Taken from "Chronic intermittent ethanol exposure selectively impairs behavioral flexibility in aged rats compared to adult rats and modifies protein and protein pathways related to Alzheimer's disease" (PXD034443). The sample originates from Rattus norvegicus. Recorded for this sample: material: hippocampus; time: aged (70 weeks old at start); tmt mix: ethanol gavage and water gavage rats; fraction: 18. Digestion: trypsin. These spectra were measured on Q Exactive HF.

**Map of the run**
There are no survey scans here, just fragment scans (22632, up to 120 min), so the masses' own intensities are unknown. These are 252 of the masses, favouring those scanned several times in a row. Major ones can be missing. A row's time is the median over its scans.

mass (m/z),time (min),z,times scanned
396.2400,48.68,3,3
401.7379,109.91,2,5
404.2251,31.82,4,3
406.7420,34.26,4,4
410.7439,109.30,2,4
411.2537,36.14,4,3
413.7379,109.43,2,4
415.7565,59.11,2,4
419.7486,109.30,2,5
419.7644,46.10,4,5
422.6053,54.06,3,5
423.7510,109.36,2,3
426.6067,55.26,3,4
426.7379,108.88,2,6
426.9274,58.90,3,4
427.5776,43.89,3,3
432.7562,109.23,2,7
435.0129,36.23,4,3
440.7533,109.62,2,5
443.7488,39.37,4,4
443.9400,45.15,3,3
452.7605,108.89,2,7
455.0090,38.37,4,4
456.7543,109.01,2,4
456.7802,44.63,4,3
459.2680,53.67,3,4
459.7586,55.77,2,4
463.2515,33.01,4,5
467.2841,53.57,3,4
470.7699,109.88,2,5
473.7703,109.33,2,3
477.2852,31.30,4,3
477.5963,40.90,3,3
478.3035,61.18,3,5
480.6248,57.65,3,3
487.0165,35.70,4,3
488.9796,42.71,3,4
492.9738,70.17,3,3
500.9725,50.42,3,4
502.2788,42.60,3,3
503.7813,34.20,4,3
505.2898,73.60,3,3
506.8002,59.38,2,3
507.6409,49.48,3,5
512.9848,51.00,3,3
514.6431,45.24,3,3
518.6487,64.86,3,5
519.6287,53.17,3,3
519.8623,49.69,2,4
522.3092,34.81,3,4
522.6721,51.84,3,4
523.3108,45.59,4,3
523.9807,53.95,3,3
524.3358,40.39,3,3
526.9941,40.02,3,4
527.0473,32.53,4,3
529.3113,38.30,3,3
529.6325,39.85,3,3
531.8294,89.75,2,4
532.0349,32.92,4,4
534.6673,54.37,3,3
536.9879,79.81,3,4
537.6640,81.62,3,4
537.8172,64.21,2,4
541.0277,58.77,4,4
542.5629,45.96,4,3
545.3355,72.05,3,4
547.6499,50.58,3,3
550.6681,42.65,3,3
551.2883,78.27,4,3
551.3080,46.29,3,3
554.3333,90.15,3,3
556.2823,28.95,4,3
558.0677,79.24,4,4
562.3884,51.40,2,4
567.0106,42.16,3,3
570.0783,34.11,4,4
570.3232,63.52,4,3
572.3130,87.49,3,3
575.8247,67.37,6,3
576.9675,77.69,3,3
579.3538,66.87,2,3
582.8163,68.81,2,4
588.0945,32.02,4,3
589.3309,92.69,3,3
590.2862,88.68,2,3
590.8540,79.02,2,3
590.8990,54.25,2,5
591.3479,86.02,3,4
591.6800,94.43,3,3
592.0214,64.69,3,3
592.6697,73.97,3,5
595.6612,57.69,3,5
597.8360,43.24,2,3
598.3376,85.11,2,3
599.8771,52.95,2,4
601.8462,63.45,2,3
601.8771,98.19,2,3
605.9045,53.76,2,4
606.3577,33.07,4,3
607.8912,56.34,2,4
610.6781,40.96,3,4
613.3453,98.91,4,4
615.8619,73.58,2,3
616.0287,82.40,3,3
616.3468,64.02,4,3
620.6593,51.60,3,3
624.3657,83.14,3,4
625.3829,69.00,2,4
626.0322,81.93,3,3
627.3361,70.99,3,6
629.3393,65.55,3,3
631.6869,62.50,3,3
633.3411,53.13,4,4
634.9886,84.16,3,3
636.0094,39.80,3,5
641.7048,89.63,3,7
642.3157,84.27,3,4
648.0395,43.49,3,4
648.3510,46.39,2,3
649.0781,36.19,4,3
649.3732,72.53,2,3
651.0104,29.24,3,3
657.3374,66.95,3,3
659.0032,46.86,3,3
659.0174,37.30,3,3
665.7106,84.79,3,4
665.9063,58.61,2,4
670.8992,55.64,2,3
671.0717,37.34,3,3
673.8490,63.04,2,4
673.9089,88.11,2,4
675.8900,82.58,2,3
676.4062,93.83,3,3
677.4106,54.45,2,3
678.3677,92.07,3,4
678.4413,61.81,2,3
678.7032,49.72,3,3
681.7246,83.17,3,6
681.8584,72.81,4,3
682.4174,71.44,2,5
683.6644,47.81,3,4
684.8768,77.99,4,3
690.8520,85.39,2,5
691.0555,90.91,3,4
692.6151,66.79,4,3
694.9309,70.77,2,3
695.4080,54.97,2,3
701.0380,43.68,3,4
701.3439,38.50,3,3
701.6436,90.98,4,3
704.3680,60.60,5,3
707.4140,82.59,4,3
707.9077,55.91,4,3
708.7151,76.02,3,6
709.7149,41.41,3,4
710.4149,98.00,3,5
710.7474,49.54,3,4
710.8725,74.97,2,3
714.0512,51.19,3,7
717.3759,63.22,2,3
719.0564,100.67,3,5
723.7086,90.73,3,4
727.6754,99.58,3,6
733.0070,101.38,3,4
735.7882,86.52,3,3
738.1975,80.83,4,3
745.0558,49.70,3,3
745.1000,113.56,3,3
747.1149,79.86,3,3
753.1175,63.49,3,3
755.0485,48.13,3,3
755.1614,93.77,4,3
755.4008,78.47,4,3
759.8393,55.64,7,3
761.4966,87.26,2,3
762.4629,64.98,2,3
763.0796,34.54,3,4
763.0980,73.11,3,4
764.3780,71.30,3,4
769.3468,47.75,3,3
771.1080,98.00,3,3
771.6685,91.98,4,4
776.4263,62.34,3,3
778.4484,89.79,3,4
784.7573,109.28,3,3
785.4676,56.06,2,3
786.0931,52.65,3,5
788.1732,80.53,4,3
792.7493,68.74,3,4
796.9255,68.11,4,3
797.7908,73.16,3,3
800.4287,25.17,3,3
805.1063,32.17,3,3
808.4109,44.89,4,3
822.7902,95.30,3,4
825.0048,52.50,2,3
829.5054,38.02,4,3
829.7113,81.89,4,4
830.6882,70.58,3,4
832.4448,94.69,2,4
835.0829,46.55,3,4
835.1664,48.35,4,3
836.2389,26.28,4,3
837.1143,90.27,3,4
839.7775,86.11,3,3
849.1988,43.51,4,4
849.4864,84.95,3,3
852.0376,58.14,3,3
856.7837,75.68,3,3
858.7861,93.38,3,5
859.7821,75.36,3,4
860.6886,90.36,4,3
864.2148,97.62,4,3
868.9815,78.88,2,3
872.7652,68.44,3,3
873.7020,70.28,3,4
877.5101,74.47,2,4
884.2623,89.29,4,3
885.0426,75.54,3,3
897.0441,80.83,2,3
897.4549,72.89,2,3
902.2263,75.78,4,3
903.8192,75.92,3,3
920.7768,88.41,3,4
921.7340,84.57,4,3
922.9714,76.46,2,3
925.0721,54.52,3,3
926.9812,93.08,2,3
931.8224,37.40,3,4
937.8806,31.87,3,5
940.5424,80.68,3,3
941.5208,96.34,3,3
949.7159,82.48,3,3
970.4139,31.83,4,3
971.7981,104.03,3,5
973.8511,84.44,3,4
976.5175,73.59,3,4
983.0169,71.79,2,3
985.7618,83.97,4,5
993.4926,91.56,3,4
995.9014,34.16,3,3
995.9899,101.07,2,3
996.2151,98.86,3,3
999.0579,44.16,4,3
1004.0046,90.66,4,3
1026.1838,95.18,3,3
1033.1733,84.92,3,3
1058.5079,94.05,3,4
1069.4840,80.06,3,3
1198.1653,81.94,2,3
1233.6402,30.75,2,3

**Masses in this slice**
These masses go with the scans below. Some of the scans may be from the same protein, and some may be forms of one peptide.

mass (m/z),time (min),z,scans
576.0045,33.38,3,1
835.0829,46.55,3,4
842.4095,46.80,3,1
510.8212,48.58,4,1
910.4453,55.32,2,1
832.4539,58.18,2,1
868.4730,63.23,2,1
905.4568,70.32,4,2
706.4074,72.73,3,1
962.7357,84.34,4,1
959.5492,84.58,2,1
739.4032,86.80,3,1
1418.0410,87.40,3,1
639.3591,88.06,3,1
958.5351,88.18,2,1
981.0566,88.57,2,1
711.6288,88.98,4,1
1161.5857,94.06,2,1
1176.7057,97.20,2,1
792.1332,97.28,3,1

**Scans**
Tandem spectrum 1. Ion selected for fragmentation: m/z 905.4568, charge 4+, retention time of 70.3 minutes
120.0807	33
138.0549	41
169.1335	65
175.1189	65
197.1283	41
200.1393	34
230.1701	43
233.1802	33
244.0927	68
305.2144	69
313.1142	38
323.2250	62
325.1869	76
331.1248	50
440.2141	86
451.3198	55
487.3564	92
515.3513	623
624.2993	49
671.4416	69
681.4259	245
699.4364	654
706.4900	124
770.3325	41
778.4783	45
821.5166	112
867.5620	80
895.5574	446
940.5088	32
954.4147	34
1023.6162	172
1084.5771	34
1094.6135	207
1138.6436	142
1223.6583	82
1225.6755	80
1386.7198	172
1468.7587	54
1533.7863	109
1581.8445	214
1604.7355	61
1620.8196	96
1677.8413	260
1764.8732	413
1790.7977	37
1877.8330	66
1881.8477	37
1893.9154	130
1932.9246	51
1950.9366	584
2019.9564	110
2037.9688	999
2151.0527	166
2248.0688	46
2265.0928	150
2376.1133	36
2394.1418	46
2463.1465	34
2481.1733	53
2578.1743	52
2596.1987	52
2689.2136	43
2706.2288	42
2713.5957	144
Annotated peaks: 120.0807 [imm. F], 169.1335 [int PV-CO], 175.1189 [y1], 197.1283 [int PV], 244.0927 [int QD], 305.2144 [whole tag], 313.1142 [int QDS-H2O], 325.1869 [int PVQ], 331.1248 [int QDS], 440.2141 [int PVQD], 487.3564 [a2], 515.3513 [b2], 624.2993 [int PSPVQD], 671.4416 [a4], 681.4259 [b4-H2O], 699.4364 [b4], 706.4900 [y3], 778.4783 [b5-H2O], 821.5166 [y4], 867.5620 [a6], 895.5574 [b6], 1023.6162 [b7], 1094.6135 [y7], 1138.6436 [b8], 1223.6583 [y8], 1225.6755 [b9], 1386.7198 [y9], 1468.7587 [b11], 1533.7863 [y10], 1581.8445 [b12], 1620.8196 [y11], 1677.8413 [y12], 1764.8732 [y13], 1893.9154 [y14], 1932.9246 [y15-H2O], 1950.9366 [y15], 2019.9564 [y16-H2O], 2037.9688 [y16], 2151.0527 [y17], 2248.0688 [y18-NH3], 2265.0928 [y18], 2376.1133 [y19-H2O], 2394.1418 [y19], 2463.1465 [y20-H2O], 2481.1733 [y20], 2578.1743 [y21-H2O], 2596.1987 [y21], 2706.2288 [y22-H2O]
Best hit: [+304.2071]-PLPSPVQDSENLSGESGSFYEGTDDK[+304.2071]VR (confidence 99%)

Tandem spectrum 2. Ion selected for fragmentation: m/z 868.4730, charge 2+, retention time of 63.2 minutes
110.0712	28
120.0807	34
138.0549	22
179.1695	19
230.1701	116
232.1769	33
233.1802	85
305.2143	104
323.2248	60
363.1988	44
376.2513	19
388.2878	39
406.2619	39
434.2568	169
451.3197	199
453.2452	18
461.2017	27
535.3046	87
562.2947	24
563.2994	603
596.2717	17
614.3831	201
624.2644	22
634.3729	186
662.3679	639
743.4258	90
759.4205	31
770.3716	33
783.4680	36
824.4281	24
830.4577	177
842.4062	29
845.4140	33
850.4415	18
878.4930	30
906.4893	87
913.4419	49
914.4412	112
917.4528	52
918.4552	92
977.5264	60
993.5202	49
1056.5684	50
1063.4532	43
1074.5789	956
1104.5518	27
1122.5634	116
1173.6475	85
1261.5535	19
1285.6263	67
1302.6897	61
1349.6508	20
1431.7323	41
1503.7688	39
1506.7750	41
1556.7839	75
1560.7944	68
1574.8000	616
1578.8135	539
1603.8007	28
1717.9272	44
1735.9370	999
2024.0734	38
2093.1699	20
Annotated peaks: 120.0807 [imm. F], 305.2143 [whole tag], 406.2619 [a1], 434.2568 [b1], 451.3197 [y1], 461.2017 [int PFSE], 535.3046 [a2], 563.2994 [b2], 614.3831 [y2], 624.2644 [int PFSEY], 634.3729 [a3], 662.3679 [b3], 743.4258 [y3], 759.4205 [b4], 830.4577 [y4], 878.4930 [a5], 906.4893 [b5], 977.5264 [y5], 993.5202 [b6], 1056.5684 [y6-H2O], 1074.5789 [y6], 1104.5518 [b7-H2O], 1122.5634 [b7], 1173.6475 [y7], 1285.6263 [b8], 1302.6897 [y8], 1735.9370 [prec]
Best hit: [+304.2071]-EEVPFSEYK[+304.2071] (confidence 99%)

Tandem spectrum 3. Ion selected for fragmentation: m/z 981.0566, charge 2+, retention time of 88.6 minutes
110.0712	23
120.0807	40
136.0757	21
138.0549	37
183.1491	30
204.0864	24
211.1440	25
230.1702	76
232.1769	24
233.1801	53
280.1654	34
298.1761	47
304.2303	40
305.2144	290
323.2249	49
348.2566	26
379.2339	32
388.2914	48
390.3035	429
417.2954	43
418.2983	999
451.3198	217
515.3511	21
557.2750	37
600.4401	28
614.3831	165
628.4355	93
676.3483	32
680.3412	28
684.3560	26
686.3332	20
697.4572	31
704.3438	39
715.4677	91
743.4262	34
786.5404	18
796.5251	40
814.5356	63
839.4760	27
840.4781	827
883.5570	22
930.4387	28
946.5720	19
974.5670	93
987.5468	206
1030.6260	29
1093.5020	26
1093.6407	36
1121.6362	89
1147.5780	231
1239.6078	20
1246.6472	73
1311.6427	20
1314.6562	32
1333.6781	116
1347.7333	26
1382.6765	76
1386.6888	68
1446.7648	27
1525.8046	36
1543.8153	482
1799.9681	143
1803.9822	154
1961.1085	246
Annotated peaks: 120.0807 [imm. F], 136.0757 [imm. Y], 183.1491 [int PL-CO], 211.1440 [int PL], 280.1654 [int PLS-H2O], 298.1761 [int PLS], 305.2144 [whole tag], 390.3035 [a1], 418.2983 [b1], 451.3198 [y1], 515.3511 [b2], 557.2750 [int PLSVC[+57.0215]], 600.4401 [a3], 614.3831 [y2], 628.4355 [b3], 697.4572 [b4-H2O], 704.3438 [int PLSVC[+57.0215]F], 715.4677 [b4], 743.4262 [y3], 786.5404 [a5], 796.5251 [b5-H2O], 814.5356 [b5], 840.4781 [y4], 946.5720 [a6], 974.5670 [b6], 987.5468 [y5], 1093.6407 [a7], 1121.6362 [b7], 1147.5780 [y6], 1246.6472 [y7], 1333.6781 [y8], 1347.7333 [b9], 1446.7648 [y9], 1525.8046 [y10-H2O], 1543.8153 [y10], 1961.1085 [prec]
Best hit: [+304.2071]-IPLSVC[+57.0215]FPEYK[+304.2071] (confidence 99%)

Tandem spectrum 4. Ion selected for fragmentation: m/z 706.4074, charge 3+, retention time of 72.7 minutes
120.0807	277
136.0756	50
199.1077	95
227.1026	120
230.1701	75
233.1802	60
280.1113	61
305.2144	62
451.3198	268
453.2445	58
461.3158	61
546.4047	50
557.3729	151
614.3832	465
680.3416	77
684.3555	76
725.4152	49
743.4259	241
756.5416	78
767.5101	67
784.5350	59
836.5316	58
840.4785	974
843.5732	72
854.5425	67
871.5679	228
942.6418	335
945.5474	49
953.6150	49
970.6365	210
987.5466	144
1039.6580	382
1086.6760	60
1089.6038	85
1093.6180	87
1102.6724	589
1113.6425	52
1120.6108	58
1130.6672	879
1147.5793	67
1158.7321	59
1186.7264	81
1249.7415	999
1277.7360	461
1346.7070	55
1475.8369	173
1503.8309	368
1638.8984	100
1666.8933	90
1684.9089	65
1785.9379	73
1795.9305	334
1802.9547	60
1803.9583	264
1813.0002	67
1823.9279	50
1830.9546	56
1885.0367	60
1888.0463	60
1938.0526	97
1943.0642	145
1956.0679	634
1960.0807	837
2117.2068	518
Against scan 3, this peptide measures about 156.10 Da heavier. Shared peaks include scan 3's y1, y2, y3, y4, y5 and y6. Shifted by that mass: scan 3's b3 to 784.5350 (b4 here), b4 to 871.5679 (b5 here), b5 to 970.6365 (b6 here), b6 to 1130.6672 (b7 here), b7 to 1277.7360 (b8 here).
Annotated peaks: 120.0807 [imm. F], 136.0756 [imm. Y], 199.1077 [int PE-CO], 227.1026 [int PE], 305.2144 [whole tag], 451.3198 [y1], 461.3158 [b1], 546.4047 [a2], 557.3729 [b2-NH3], 614.3832 [y2], 725.4152 [y3-H2O], 743.4259 [y3], 756.5416 [a4], 767.5101 [b4-NH3], 784.5350 [b4], 840.4785 [y4], 843.5732 [a5], 854.5425 [b5-NH3], 871.5679 [b5], 942.6418 [a6], 953.6150 [b6-NH3], 970.6365 [b6], 987.5466 [y5], 1102.6724 [a7], 1113.6425 [b7-NH3], 1130.6672 [b7], 1147.5793 [y6], 1249.7415 [a8], 1277.7360 [b8], 1475.8369 [a10], 1503.8309 [b10], 1638.8984 [y11-H2O], 1666.8933 [b11], 2117.2068 [prec]
Best hit: [+304.2071]-RIPLSVC[+57.0215]FPEYK[+304.2071] (confidence 99%)

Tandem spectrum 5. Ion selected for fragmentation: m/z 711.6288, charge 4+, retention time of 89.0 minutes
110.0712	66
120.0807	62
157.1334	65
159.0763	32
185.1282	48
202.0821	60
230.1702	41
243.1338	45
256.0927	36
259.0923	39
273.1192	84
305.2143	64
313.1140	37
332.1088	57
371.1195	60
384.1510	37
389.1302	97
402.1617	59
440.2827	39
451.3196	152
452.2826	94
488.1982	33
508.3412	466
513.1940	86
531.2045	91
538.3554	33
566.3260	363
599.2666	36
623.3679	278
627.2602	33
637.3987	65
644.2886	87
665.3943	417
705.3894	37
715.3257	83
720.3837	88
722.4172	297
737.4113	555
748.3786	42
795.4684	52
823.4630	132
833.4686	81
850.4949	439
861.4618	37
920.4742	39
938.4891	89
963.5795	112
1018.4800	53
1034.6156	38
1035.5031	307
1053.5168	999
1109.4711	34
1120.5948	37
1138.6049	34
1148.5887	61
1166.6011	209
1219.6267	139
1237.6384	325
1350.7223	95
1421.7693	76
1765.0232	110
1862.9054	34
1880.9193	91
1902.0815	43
Annotated peaks: 120.0807 [imm. F], 157.1334 [int IA-CO], 159.0763 [int GT], 185.1282 [int IA], 202.0821 [int SN], 243.1338 [int IE], 259.0923 [int EE], 273.1192 [int SNA], 305.2143 [whole tag], 332.1088 [int TDD], 389.1302 [int GTDD], 402.1617 [int ESNA], 451.3196 [y1], 452.2826 [b1], 508.3412 [y2], 566.3260 [b2], 623.3679 [y3], 637.3987 [a3], 665.3943 [b3], 705.3894 [b4-NH3], 720.3837 [y4-NH3], 722.4172 [b4], 737.4113 [y4], 795.4684 [a5], 823.4630 [b5], 833.4686 [y5-NH3], 850.4949 [y5], 920.4742 [b6-H2O], 938.4891 [b6], 963.5795 [y6], 1034.6156 [y7], 1035.5031 [b7-H2O], 1053.5168 [b7], 1138.6049 [a8], 1148.5887 [b8-H2O], 1166.6011 [b8], 1219.6267 [b9-H2O], 1237.6384 [b9], 1350.7223 [b10], 1862.9054 [b15-H2O], 1880.9193 [b15]
Best hit: [+304.2071]-FNVGTDDIAIEESNAIINDGK[+304.2071] (confidence 99%)

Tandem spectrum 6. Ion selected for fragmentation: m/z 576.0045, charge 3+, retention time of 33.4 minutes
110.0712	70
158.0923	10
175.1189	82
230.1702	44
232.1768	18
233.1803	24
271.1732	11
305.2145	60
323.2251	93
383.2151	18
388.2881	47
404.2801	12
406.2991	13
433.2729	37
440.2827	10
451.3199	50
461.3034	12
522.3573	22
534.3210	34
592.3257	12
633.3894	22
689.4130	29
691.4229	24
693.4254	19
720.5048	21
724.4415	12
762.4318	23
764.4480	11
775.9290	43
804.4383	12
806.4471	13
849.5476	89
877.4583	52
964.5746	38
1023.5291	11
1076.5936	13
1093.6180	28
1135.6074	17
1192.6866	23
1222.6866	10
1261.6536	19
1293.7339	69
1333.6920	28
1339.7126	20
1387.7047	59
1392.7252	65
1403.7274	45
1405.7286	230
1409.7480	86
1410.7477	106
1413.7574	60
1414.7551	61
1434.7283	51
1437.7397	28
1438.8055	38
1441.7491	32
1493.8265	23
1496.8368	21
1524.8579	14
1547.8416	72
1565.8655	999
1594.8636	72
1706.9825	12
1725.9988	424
Annotated peaks: 158.0923 [y1-NH3], 175.1189 [y1], 271.1732 [y2-NH3], 305.2145 [whole tag], 433.2729 [b1], 534.3210 [b2], 633.3894 [b3], 720.5048 [y3], 762.4318 [b4], 849.5476 [y4], 877.4583 [b5], 964.5746 [y5], 1076.5936 [y6-NH3], 1093.6180 [y6], 1192.6866 [y7], 1293.7339 [y8], 1438.8055 [b7], 1725.9988 [prec]
Best hit: [+304.2071]-QTVEDEK[+304.2071]LR (confidence 99%)

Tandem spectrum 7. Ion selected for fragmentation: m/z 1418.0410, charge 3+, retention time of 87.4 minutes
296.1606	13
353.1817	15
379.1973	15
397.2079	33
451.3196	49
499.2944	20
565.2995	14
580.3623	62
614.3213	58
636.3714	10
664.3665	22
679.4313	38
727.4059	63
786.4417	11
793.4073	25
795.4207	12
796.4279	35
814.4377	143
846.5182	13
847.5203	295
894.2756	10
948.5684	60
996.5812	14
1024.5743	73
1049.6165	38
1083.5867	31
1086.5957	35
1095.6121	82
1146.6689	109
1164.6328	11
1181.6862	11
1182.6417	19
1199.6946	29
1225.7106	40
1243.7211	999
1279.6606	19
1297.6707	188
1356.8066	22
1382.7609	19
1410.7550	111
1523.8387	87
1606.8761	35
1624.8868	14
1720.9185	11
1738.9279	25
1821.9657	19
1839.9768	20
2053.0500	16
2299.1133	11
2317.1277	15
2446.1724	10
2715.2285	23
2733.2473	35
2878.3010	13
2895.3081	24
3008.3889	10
Annotated peaks: 296.1606 [int PPT], 397.2079 [int PPTT], 451.3196 [y1], 499.2944 [b2], 565.2995 [int PPTTPA], 580.3623 [y2], 614.3213 [b3], 679.4313 [y3], 727.4059 [b4], 786.4417 [a5], 796.4279 [b5-H2O], 814.4377 [b5], 847.5203 [y5], 948.5684 [y6], 996.5812 [a7], 1024.5743 [b7], 1049.6165 [y7], 1095.6121 [b8], 1146.6689 [y8], 1164.6328 [b9-H2O], 1182.6417 [b9], 1225.7106 [y9-H2O], 1243.7211 [y9], 1279.6606 [b10-H2O], 1297.6707 [b10], 1356.8066 [y10], 1382.7609 [a11], 1410.7550 [b11], 1523.8387 [b12], 1606.8761 [b13-H2O], 1624.8868 [b13], 1720.9185 [b14-H2O], 1738.9279 [b14], 1821.9657 [b15-H2O], 1839.9768 [b15], 2053.0500 [b18-H2O], 2299.1133 [b20-H2O], 2317.1277 [b20], 2446.1724 [b21], 2715.2285 [b24-H2O], 2733.2473 [b24], 2878.3010 [b25-H2O]
Best hit: [+304.2071]-GHDLSPLASDILTNTSGSMDEGDDYLPPTTPAVEK[+304.2071] (confidence 99%)

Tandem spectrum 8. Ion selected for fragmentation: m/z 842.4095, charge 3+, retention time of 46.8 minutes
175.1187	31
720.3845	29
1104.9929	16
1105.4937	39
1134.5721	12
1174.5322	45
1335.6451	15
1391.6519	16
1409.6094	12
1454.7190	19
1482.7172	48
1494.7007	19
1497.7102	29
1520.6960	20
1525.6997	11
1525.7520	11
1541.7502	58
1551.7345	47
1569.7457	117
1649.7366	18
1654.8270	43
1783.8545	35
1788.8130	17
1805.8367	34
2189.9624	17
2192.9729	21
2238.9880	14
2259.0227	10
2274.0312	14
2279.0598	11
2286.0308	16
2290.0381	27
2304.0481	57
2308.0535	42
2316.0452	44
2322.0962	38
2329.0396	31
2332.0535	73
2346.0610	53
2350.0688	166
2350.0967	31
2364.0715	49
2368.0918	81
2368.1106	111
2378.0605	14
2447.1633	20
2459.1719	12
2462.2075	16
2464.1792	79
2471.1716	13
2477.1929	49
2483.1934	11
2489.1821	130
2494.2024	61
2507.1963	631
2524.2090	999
Annotated peaks: -
Best hit: no reliable match

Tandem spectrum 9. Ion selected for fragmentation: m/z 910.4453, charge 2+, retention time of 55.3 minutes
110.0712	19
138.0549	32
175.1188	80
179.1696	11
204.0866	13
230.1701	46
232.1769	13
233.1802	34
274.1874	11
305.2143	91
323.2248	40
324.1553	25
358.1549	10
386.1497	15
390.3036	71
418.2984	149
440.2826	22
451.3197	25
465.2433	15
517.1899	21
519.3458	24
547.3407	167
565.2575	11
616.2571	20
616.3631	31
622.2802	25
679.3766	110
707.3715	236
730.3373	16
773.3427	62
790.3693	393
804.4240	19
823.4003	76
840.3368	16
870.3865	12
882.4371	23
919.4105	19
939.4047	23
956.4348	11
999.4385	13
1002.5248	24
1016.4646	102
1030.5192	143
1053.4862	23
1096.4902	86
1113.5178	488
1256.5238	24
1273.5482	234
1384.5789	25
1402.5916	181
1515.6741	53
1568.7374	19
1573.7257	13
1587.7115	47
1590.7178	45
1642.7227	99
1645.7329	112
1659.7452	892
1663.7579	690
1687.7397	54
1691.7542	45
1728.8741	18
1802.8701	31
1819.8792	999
Annotated peaks: 175.1188 [y1], 274.1874 [y2], 305.2143 [whole tag], 324.1553 [int PPE], 386.1497 [int PAGC[+57.0215]], 390.3036 [a1], 418.2984 [b1], 517.1899 [int PAGC[+57.0215]M], 519.3458 [a2], 547.3407 [b2], 565.2575 [y4], 616.2571 [int PAGC[+57.0215]MV], 622.2802 [y5], 679.3766 [a3], 707.3715 [b3], 773.3427 [y7-NH3], 790.3693 [y7], 804.4240 [b4], 919.4105 [y8], 999.4385 [y9-NH3], 1002.5248 [a6], 1016.4646 [y9], 1030.5192 [b6], 1096.4902 [y10-NH3], 1113.5178 [y10], 1256.5238 [y11-NH3], 1273.5482 [y11], 1384.5789 [y12-H2O], 1402.5916 [y12], 1819.8792 [prec]
Best hit: [+304.2071]-LEC[+57.0215]PPEPAGC[+57.0215]MVR (confidence 99%)

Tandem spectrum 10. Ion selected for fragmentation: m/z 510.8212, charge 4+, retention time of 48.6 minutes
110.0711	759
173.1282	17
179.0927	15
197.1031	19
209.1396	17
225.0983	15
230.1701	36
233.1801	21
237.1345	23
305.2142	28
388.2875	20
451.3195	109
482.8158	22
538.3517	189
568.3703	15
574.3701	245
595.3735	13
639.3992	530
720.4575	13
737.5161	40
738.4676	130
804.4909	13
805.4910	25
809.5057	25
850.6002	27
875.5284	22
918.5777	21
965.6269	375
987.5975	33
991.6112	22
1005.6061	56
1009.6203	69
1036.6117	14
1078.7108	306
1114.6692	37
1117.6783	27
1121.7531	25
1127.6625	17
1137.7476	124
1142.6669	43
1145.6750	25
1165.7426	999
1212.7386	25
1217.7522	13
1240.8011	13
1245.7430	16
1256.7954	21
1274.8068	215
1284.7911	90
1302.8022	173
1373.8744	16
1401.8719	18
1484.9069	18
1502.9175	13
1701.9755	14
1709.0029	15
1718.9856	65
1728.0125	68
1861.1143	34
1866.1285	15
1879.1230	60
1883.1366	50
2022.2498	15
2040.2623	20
Annotated peaks: 110.0711 [imm. H], 197.1031 [int SH-CO], 209.1396 [int HV-CO], 225.0983 [int SH], 237.1345 [int HV], 305.2142 [whole tag], 451.3195 [y1], 538.3517 [y2], 574.3701 [b5-H2O^2], 639.3992 [y3], 720.4575 [y4-H2O], 737.5161 [b1], 738.4676 [y4], 850.6002 [b2], 875.5284 [y5], 965.6269 [b3], 1078.7108 [b4], 1137.7476 [a5], 1165.7426 [b5], 1274.8068 [a6], 1284.7911 [b6-H2O], 1302.8022 [b6], 1373.8744 [a7], 1401.8719 [b7], 1484.9069 [b8-H2O], 1502.9175 [b8], 2040.2623 [prec]
Best hit: [+304.2071]-K[+304.2071]IDLSHVTSK[+304.2071] (confidence 99%)

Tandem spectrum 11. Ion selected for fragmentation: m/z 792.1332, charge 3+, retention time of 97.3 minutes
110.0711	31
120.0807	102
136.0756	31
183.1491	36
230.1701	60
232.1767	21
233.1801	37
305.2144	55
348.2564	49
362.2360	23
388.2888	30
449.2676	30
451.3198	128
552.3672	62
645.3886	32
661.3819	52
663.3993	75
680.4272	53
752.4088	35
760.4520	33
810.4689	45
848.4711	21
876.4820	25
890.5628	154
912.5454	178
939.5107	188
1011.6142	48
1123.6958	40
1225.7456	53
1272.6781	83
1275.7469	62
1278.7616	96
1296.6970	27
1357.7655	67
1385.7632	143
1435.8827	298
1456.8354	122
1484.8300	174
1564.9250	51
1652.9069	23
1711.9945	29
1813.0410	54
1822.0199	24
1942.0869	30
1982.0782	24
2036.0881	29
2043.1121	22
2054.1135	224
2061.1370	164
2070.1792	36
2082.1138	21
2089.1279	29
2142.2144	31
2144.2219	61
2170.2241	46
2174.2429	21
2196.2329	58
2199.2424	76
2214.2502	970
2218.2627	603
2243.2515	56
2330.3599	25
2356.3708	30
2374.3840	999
Annotated peaks: -
Best hit: unassigned

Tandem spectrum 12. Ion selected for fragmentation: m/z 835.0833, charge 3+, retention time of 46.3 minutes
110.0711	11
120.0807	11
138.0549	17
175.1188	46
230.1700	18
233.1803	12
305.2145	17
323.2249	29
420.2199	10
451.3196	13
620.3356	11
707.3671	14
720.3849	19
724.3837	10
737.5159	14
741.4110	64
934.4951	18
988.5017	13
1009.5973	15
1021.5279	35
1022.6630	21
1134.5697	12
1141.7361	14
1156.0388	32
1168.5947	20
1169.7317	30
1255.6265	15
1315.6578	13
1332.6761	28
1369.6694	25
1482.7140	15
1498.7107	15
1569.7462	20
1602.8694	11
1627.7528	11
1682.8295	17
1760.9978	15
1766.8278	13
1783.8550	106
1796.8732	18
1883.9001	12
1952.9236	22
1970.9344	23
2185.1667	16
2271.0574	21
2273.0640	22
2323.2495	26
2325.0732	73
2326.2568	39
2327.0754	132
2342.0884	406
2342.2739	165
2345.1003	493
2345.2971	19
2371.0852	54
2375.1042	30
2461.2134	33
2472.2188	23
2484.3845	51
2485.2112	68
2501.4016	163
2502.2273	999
Annotated peaks: 120.0807 [imm. F], 175.1188 [y1], 305.2145 [whole tag], 420.2199 [y4], 620.3356 [y6], 707.3671 [y7], 720.3849 [b5], 934.4951 [y9], 988.5017 [b7-NH3], 1021.5279 [y10], 1134.5697 [b8], 1168.5947 [y11], 1255.6265 [y12], 1369.6694 [y13], 1482.7140 [b11], 1498.7107 [y14], 1569.7462 [b12], 1627.7528 [y15], 1682.8295 [b13], 1766.8278 [y16-NH3], 1783.8550 [y16], 1796.8732 [b14], 1883.9001 [b15], 1952.9236 [b16-H2O], 1970.9344 [b16]
Best hit: [+304.2071]-GVSGDREENSFSLNSSISSAR (confidence 90%)

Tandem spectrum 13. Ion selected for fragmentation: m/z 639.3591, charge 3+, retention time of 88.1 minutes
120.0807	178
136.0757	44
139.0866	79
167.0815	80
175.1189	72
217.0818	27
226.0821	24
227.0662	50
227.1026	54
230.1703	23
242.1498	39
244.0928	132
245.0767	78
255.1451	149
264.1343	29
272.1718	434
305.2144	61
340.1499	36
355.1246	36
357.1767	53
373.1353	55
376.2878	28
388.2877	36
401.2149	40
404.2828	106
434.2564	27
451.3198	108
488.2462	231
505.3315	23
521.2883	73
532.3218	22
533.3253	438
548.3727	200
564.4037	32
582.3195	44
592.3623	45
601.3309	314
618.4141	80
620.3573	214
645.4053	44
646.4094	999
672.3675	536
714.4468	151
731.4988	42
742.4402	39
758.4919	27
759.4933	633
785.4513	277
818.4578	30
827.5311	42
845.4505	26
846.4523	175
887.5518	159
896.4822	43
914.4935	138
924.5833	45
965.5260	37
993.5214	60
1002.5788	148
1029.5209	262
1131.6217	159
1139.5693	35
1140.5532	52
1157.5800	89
Annotated peaks: 175.1189 [y1], 217.0818 [int SE], 227.0662 [int DE-H2O], 227.1026 [int EP], 242.1498 [int LQ], 244.0928 [int QD], 245.0767 [int DE], 255.1451 [y2-NH3], 272.1718 [y2], 305.2144 [whole tag], 355.1246 [int QDE-H2O], 357.1767 [int LQD], 373.1353 [int QDE], 376.2878 [a1], 401.2149 [y3], 404.2828 [b1], 488.2462 [y4], 505.3315 [a2], 533.3253 [b2], 601.3309 [y5], 618.4141 [a3], 646.4094 [b3], 672.3675 [y6], 731.4988 [a4], 759.4933 [b4], 785.4513 [y7], 887.5518 [b5], 896.4822 [y8-H2O], 914.4935 [y8], 1002.5788 [b6], 1029.5209 [y9], 1131.6217 [b7], 1139.5693 [y10-H2O], 1140.5532 [y10-NH3], 1157.5800 [y10]
Best hit: [+304.2071]-VELLQDELALSEPR (confidence 99%)

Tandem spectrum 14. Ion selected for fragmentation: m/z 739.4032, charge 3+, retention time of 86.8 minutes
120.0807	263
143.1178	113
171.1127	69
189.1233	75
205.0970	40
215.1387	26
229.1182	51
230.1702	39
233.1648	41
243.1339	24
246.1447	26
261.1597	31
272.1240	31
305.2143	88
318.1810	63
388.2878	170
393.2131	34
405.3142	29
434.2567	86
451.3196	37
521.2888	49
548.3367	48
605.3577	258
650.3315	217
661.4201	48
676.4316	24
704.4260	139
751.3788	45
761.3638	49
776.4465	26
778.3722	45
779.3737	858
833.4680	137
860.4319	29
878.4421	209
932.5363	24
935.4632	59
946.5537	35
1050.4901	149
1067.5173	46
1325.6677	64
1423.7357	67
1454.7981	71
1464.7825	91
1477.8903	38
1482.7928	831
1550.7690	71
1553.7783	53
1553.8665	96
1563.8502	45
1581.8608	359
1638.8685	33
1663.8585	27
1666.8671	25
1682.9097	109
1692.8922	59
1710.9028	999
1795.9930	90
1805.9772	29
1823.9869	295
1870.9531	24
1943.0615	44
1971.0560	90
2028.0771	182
Annotated peaks: 120.0807 [imm. F], 171.1127 [y2-H2O], 189.1233 [y2], 205.0970 [int FG], 215.1387 [int EL-CO], 229.1182 [int EV], 233.1648 [int LF-CO], 243.1339 [int EL], 246.1447 [y3], 261.1597 [int LF], 272.1240 [int VGD], 305.2143 [whole tag], 318.1810 [int LFG], 393.2131 [y4], 434.2567 [b1], 521.2888 [b2], 548.3367 [int DK[+304.2071]], 605.3577 [int GDK[+304.2071]], 650.3315 [b3], 661.4201 [int K[+304.2071]VE], 704.4260 [int VGDK[+304.2071]], 751.3788 [a4], 761.3638 [b4-H2O], 776.4465 [int DK[+304.2071]VE], 779.3737 [b4], 860.4319 [b5-H2O], 878.4421 [b5], 935.4632 [b6], 1050.4901 [b7], 1454.7981 [a8], 1464.7825 [b8-H2O], 1482.7928 [b8], 1553.8665 [a9], 1563.8502 [b9-H2O], 1581.8608 [b9], 1682.9097 [a10], 1692.8922 [b10-H2O], 1710.9028 [b10], 1795.9930 [a11], 1805.9772 [b11-H2O], 1823.9869 [b11], 1943.0615 [a12], 1971.0560 [b12], 2028.0771 [b13]
Best hit: [+304.2071]-ESEEVGDK[+304.2071]VELFGLG (confidence 99%)

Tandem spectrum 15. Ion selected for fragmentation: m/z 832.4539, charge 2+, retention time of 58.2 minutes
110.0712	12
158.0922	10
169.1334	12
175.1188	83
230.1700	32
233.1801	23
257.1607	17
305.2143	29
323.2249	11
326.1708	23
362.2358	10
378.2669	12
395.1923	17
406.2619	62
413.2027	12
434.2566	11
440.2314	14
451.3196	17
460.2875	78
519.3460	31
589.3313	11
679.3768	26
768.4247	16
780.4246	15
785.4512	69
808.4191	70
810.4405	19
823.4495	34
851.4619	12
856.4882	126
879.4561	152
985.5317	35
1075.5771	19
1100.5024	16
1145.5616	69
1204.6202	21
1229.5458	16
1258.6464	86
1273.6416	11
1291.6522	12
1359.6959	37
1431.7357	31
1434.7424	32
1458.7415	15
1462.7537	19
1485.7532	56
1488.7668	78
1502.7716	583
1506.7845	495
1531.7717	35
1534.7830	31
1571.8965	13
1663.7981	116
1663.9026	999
Annotated peaks: 158.0922 [y1-NH3], 175.1188 [y1], 257.1607 [y2-NH3], 305.2143 [whole tag], 326.1708 [int PVE], 378.2669 [a1], 406.2619 [b1], 413.2027 [int PVES], 460.2875 [y4], 519.3460 [b2], 589.3313 [y5], 679.3768 [b3], 768.4247 [y7-NH3], 780.4246 [a4], 785.4512 [y7], 808.4191 [b4], 823.4495 [prec-H2O^2], 851.4619 [a5], 856.4882 [y8], 879.4561 [b5], 985.5317 [y9], 1075.5771 [b7], 1145.5616 [y10], 1204.6202 [b8], 1258.6464 [y11], 1273.6416 [b9-H2O], 1291.6522 [b9], 1663.9026 [prec]
Best hit: [+304.2071]-TLC[+57.0215]EAPVESVVR (confidence 99%)

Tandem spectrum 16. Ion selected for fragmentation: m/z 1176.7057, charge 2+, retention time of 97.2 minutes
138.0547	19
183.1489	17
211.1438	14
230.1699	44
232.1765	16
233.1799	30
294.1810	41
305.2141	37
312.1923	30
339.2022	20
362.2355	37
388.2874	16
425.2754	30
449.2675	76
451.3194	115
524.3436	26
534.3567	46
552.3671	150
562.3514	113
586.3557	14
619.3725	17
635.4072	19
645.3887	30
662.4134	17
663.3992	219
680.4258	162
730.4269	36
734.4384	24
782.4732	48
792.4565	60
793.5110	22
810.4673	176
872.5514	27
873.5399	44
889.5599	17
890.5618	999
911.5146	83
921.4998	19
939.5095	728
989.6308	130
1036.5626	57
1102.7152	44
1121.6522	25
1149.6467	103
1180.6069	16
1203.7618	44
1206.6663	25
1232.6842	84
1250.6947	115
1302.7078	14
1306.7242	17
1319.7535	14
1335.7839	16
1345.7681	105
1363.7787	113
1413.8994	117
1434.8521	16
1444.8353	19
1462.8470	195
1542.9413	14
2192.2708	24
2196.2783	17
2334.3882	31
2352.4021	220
Annotated peaks: 183.1489 [int PL-CO], 211.1438 [int PL], 294.1810 [int PLT-H2O], 305.2141 [whole tag], 312.1923 [int PLT], 339.2022 [int PIQ], 362.2355 [b1], 425.2754 [int PLTL], 449.2675 [b2], 451.3194 [y1], 524.3436 [int PLTLV], 534.3567 [a3], 552.3671 [y2], 562.3514 [b3], 635.4072 [a4], 645.3887 [b4-H2O], 662.4134 [y3-H2O], 663.3992 [b4], 680.4258 [y3], 782.4732 [a5], 792.4565 [b5-H2O], 793.5110 [y4], 810.4673 [b5], 872.5514 [y5-H2O], 873.5399 [y5-NH3], 890.5618 [y5], 911.5146 [a6], 921.4998 [b6-H2O], 939.5095 [b6], 989.6308 [y6], 1036.5626 [b7], 1102.7152 [y7], 1121.6522 [a8], 1149.6467 [b8], 1203.7618 [y8], 1232.6842 [b9-H2O], 1250.6947 [b9], 1335.7839 [a10], 1345.7681 [b10-H2O], 1363.7787 [b10], 1413.8994 [y10], 1434.8521 [a11], 1444.8353 [b11-H2O], 1462.8470 [b11], 1542.9413 [y11], 2352.4021 [prec]
Best hit: [+304.2071]-GSLTFEPLTLVPIQTK[+304.2071] (confidence 99%)

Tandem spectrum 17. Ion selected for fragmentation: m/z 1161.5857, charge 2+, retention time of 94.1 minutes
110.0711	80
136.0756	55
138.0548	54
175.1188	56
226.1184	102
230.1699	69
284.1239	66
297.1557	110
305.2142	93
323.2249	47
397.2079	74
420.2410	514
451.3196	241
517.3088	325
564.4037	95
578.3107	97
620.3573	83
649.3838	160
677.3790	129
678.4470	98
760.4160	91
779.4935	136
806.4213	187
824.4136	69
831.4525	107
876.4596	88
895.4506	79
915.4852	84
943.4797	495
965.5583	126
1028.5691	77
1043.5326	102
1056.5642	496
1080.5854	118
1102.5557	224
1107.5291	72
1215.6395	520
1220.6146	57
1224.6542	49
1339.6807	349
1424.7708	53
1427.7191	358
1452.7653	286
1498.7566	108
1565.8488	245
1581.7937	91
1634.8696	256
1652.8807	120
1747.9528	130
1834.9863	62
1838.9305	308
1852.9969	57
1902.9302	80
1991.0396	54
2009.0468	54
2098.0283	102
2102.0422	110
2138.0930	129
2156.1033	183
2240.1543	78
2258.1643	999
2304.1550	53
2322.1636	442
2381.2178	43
Annotated peaks: 175.1188 [y1], 284.1239 [int APD], 305.2142 [whole tag], 397.2079 [int APDL], 420.2410 [b1], 517.3088 [y5], 578.3107 [b3], 649.3838 [a4], 677.3790 [b4], 760.4160 [b5-CH4SO], 824.4136 [b5], 831.4525 [b6-CH4SO], 876.4596 [y8], 895.4506 [b6], 1043.5326 [b8-CH4SO], 1102.5557 [y10], 1107.5291 [b8], 1215.6395 [y11], 1220.6146 [b9], 1427.7191 [y13], 1498.7566 [y14], 1581.7937 [y15-CH4SO], 1838.9305 [y18-CH4SO], 1902.9302 [y18], 2322.1636 [prec]
Best hit: [+304.2071]-N[+0.9840]GTVM[+15.9949]APDLPEMLDLAGTR (confidence 99%)

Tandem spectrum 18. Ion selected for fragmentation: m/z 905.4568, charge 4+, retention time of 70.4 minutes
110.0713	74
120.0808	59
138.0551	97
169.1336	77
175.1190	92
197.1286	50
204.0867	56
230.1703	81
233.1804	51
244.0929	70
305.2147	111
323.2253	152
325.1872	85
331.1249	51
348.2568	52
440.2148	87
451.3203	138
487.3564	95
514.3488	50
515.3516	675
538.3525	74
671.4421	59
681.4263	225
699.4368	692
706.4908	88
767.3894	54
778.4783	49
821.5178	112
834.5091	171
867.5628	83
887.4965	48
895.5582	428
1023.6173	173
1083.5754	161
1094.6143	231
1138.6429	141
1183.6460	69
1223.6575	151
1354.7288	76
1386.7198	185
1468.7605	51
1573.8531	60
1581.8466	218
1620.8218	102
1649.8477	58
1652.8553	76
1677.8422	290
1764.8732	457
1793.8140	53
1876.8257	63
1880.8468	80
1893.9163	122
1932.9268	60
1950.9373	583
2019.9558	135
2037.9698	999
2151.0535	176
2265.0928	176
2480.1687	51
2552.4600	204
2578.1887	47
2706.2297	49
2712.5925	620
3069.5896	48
The same precursor as scan 1 and at about the same time. The peaks in common include scan 1's y11, y12, y13, y14, y15, y16, y17 and y18.
Annotated peaks: 120.0808 [imm. F], 169.1336 [int PV-CO], 175.1190 [y1], 197.1286 [int PV], 244.0929 [int QD], 305.2147 [whole tag], 325.1872 [int PVQ], 331.1249 [int QDS], 440.2148 [int PVQD], 487.3564 [a2], 515.3516 [b2], 671.4421 [a4], 681.4263 [b4-H2O], 699.4368 [b4], 706.4908 [y3], 778.4783 [b5-H2O], 821.5178 [y4], 867.5628 [a6], 895.5582 [b6], 1023.6173 [b7], 1094.6143 [y7], 1138.6429 [b8], 1223.6575 [y8], 1354.7288 [b10], 1386.7198 [y9], 1468.7605 [b11], 1581.8466 [b12], 1620.8218 [y11], 1677.8422 [y12], 1764.8732 [y13], 1893.9163 [y14], 1932.9268 [y15-H2O], 1950.9373 [y15], 2019.9558 [y16-H2O], 2037.9698 [y16], 2151.0535 [y17], 2265.0928 [y18], 2578.1887 [y21-H2O], 2706.2297 [y22-H2O]
Best hit: [+304.2071]-PLPSPVQDSENLSGESGSFYEGTDDK[+304.2071]VR (confidence 99%)

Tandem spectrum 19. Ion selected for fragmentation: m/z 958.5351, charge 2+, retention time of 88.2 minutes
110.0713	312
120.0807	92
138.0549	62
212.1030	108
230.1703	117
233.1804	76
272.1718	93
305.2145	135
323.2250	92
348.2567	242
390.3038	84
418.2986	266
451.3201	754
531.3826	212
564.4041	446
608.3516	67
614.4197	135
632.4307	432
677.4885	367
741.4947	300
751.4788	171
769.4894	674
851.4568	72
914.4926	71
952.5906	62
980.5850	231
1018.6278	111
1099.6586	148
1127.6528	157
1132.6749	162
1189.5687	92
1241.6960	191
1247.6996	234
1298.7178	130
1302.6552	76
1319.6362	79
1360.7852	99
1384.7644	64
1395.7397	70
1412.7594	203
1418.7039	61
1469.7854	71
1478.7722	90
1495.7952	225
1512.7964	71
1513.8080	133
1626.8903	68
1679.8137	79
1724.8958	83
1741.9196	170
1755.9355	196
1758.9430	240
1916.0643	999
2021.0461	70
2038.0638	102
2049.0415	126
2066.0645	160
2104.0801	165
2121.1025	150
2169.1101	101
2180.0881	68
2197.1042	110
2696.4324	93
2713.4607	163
Annotated peaks: 272.1718 [y2], 305.2145 [whole tag], 741.4947 [b4-H2O], 914.4926 [y8], 1298.7178 [b9-NH3], 1512.7964 [y13], 1626.8903 [b12-H2O], 1724.8958 [b13-NH3], 1741.9196 [b13], 1916.0643 [prec]
Best hit: [+304.2071]-VELLQDELALSEPR (confidence 65%)

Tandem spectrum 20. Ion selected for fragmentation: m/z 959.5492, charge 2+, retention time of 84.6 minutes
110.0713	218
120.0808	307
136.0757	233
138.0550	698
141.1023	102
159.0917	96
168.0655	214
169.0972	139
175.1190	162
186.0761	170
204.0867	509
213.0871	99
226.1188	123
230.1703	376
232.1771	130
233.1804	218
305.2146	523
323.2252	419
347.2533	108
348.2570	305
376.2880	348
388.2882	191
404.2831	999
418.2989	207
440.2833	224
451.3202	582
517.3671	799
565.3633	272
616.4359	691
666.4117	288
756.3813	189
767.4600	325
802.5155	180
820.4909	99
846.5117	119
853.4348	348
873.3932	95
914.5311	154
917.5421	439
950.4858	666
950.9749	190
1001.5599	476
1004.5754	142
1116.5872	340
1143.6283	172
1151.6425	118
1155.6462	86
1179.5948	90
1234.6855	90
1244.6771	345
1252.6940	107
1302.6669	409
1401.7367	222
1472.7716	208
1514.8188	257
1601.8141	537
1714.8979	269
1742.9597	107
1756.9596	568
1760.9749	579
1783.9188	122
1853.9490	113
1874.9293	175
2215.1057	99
Annotated peaks: 120.0808 [imm. F], 159.0917 [imm. W], 305.2146 [whole tag], 376.2880 [a1], 404.2831 [b1], 451.3202 [y1], 517.3671 [b2], 565.3633 [y2], 616.4359 [b3], 666.4117 [y3], 767.4600 [y4], 802.5155 [b4], 914.5311 [y5], 917.5421 [b5], 1001.5599 [y6], 1004.5754 [b6], 1116.5872 [y7], 1151.6425 [b7], 1234.6855 [b8-H2O], 1252.6940 [b8], 1302.6669 [y8], 1401.7367 [y9], 1514.8188 [y10]
Best hit: [+304.2071]-VIVWDSFTTNK[+304.2071] (confidence 99%)

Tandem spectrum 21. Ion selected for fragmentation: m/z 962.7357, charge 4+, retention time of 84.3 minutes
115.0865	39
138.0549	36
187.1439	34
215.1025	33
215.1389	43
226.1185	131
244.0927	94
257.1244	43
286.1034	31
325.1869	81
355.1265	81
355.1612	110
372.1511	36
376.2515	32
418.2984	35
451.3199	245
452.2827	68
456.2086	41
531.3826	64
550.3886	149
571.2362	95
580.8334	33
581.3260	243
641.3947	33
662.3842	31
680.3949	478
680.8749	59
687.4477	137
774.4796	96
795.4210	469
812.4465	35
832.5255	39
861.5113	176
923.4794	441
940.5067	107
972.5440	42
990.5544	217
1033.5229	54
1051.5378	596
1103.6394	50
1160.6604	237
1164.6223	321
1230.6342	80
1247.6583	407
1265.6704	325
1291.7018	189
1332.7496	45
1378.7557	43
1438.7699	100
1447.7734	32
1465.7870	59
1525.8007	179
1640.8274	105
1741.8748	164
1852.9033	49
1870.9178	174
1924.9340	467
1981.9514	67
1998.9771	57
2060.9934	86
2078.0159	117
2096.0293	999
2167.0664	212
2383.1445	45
Annotated peaks: 187.1439 [int LT-CO], 215.1025 [int VD], 215.1389 [int LT], 226.1185 [int PQ], 244.0927 [int DQ], 257.1244 [int QQ], 355.1612 [int PQE], 372.1511 [int DQQ], 451.3199 [y1], 452.2827 [b1], 456.2086 [int PQET], 550.3886 [y2], 571.2362 [int PQETD], 580.8334 [y8^2], 581.3260 [b2], 662.3842 [b3-H2O], 680.3949 [b3], 687.4477 [y3], 774.4796 [y4], 795.4210 [b4], 861.5113 [y5], 923.4794 [b5], 972.5440 [y6-H2O], 990.5544 [y6], 1033.5229 [b6-H2O], 1051.5378 [b6], 1103.6394 [y7], 1160.6604 [y8], 1164.6223 [b7], 1247.6583 [b8-H2O], 1265.6704 [b8], 1291.7018 [y9], 1378.7557 [b9], 1438.7699 [y10], 1447.7734 [b10-H2O], 1465.7870 [b10], 1525.8007 [y11], 1640.8274 [y12], 1741.8748 [y13], 1852.9033 [y14-H2O], 1870.9178 [y14], 1981.9514 [y15-NH3], 1998.9771 [y15], 2078.0159 [y16-H2O], 2096.0293 [y16], 2167.0664 [y17], 2383.1445 [y19]
Best hit: [+304.2071]-FEVDQQLTLSSEAPQETDSFMGIESSHVK[+304.2071] (confidence 99%)

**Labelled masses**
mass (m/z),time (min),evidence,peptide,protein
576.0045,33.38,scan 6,[+304.2071]-QTVEDEK[+304.2071]LR,Hspa2
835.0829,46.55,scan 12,[+304.2071]-GVSGDREENSFSLNSSISSAR,Map2
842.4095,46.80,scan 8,unassigned,-
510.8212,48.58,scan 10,[+304.2071]-K[+304.2071]IDLSHVTSK[+304.2071],Map2
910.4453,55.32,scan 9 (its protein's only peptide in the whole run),[+304.2071]-LEC[+57.0215]PPEPAGC[+57.0215]MVR,Myadml2 (rests on one peptide)
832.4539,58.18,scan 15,[+304.2071]-TLC[+57.0215]EAPVESVVR,Dars2
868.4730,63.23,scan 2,[+304.2071]-EEVPFSEYK[+304.2071],Map2
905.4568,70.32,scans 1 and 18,[+304.2071]-PLPSPVQDSENLSGESGSFYEGTDDK[+304.2071]VR,Map2
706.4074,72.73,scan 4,[+304.2071]-RIPLSVC[+57.0215]FPEYK[+304.2071],Gnaz
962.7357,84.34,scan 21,[+304.2071]-FEVDQQLTLSSEAPQETDSFMGIESSHVK[+304.2071],Map2
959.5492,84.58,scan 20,[+304.2071]-VIVWDSFTTNK[+304.2071],Gnb5
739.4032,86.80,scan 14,[+304.2071]-ESEEVGDK[+304.2071]VELFGLG,Map2
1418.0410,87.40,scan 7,[+304.2071]-GHDLSPLASDILTNTSGSMDEGDDYLPPTTPAVEK[+304.2071],Map2
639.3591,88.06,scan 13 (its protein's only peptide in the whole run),[+304.2071]-VELLQDELALSEPR,Ppp1r21 (rests on one peptide)
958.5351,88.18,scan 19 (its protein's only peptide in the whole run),[+304.2071]-VELLQDELALSEPR (uncertain),"Ppp1r21, if the peptide is right (rests on one peptide)"
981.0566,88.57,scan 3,[+304.2071]-IPLSVC[+57.0215]FPEYK[+304.2071],Gnaz
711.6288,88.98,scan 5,[+304.2071]-FNVGTDDIAIEESNAIINDGK[+304.2071],Nrxn1
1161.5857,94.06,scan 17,[+304.2071]-N[+0.9840]GTVM[+15.9949]APDLPEMLDLAGTR,Map2
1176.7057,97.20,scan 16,[+304.2071]-GSLTFEPLTLVPIQTK[+304.2071],Xpnpep1
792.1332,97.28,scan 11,unassigned,-

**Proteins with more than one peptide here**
- Scans 1, 2, 7, 10, 12, 14, 17, 18 and 21: 8 peptides of Microtubule-associated protein 2 (Map2, P15146). These scans cover residues 724-758, 802-820, 881-908, 982-996, 1079-1107, 1363-1371, 1560-1580 and 1732-1741 of its 1861 residues.
- Scans 3 and 4: 2 peptides of Guanine nucleotide-binding protein G(z) subunit alpha (Gnaz, P19627). These scans cover residues 281-292 of its 355 residues.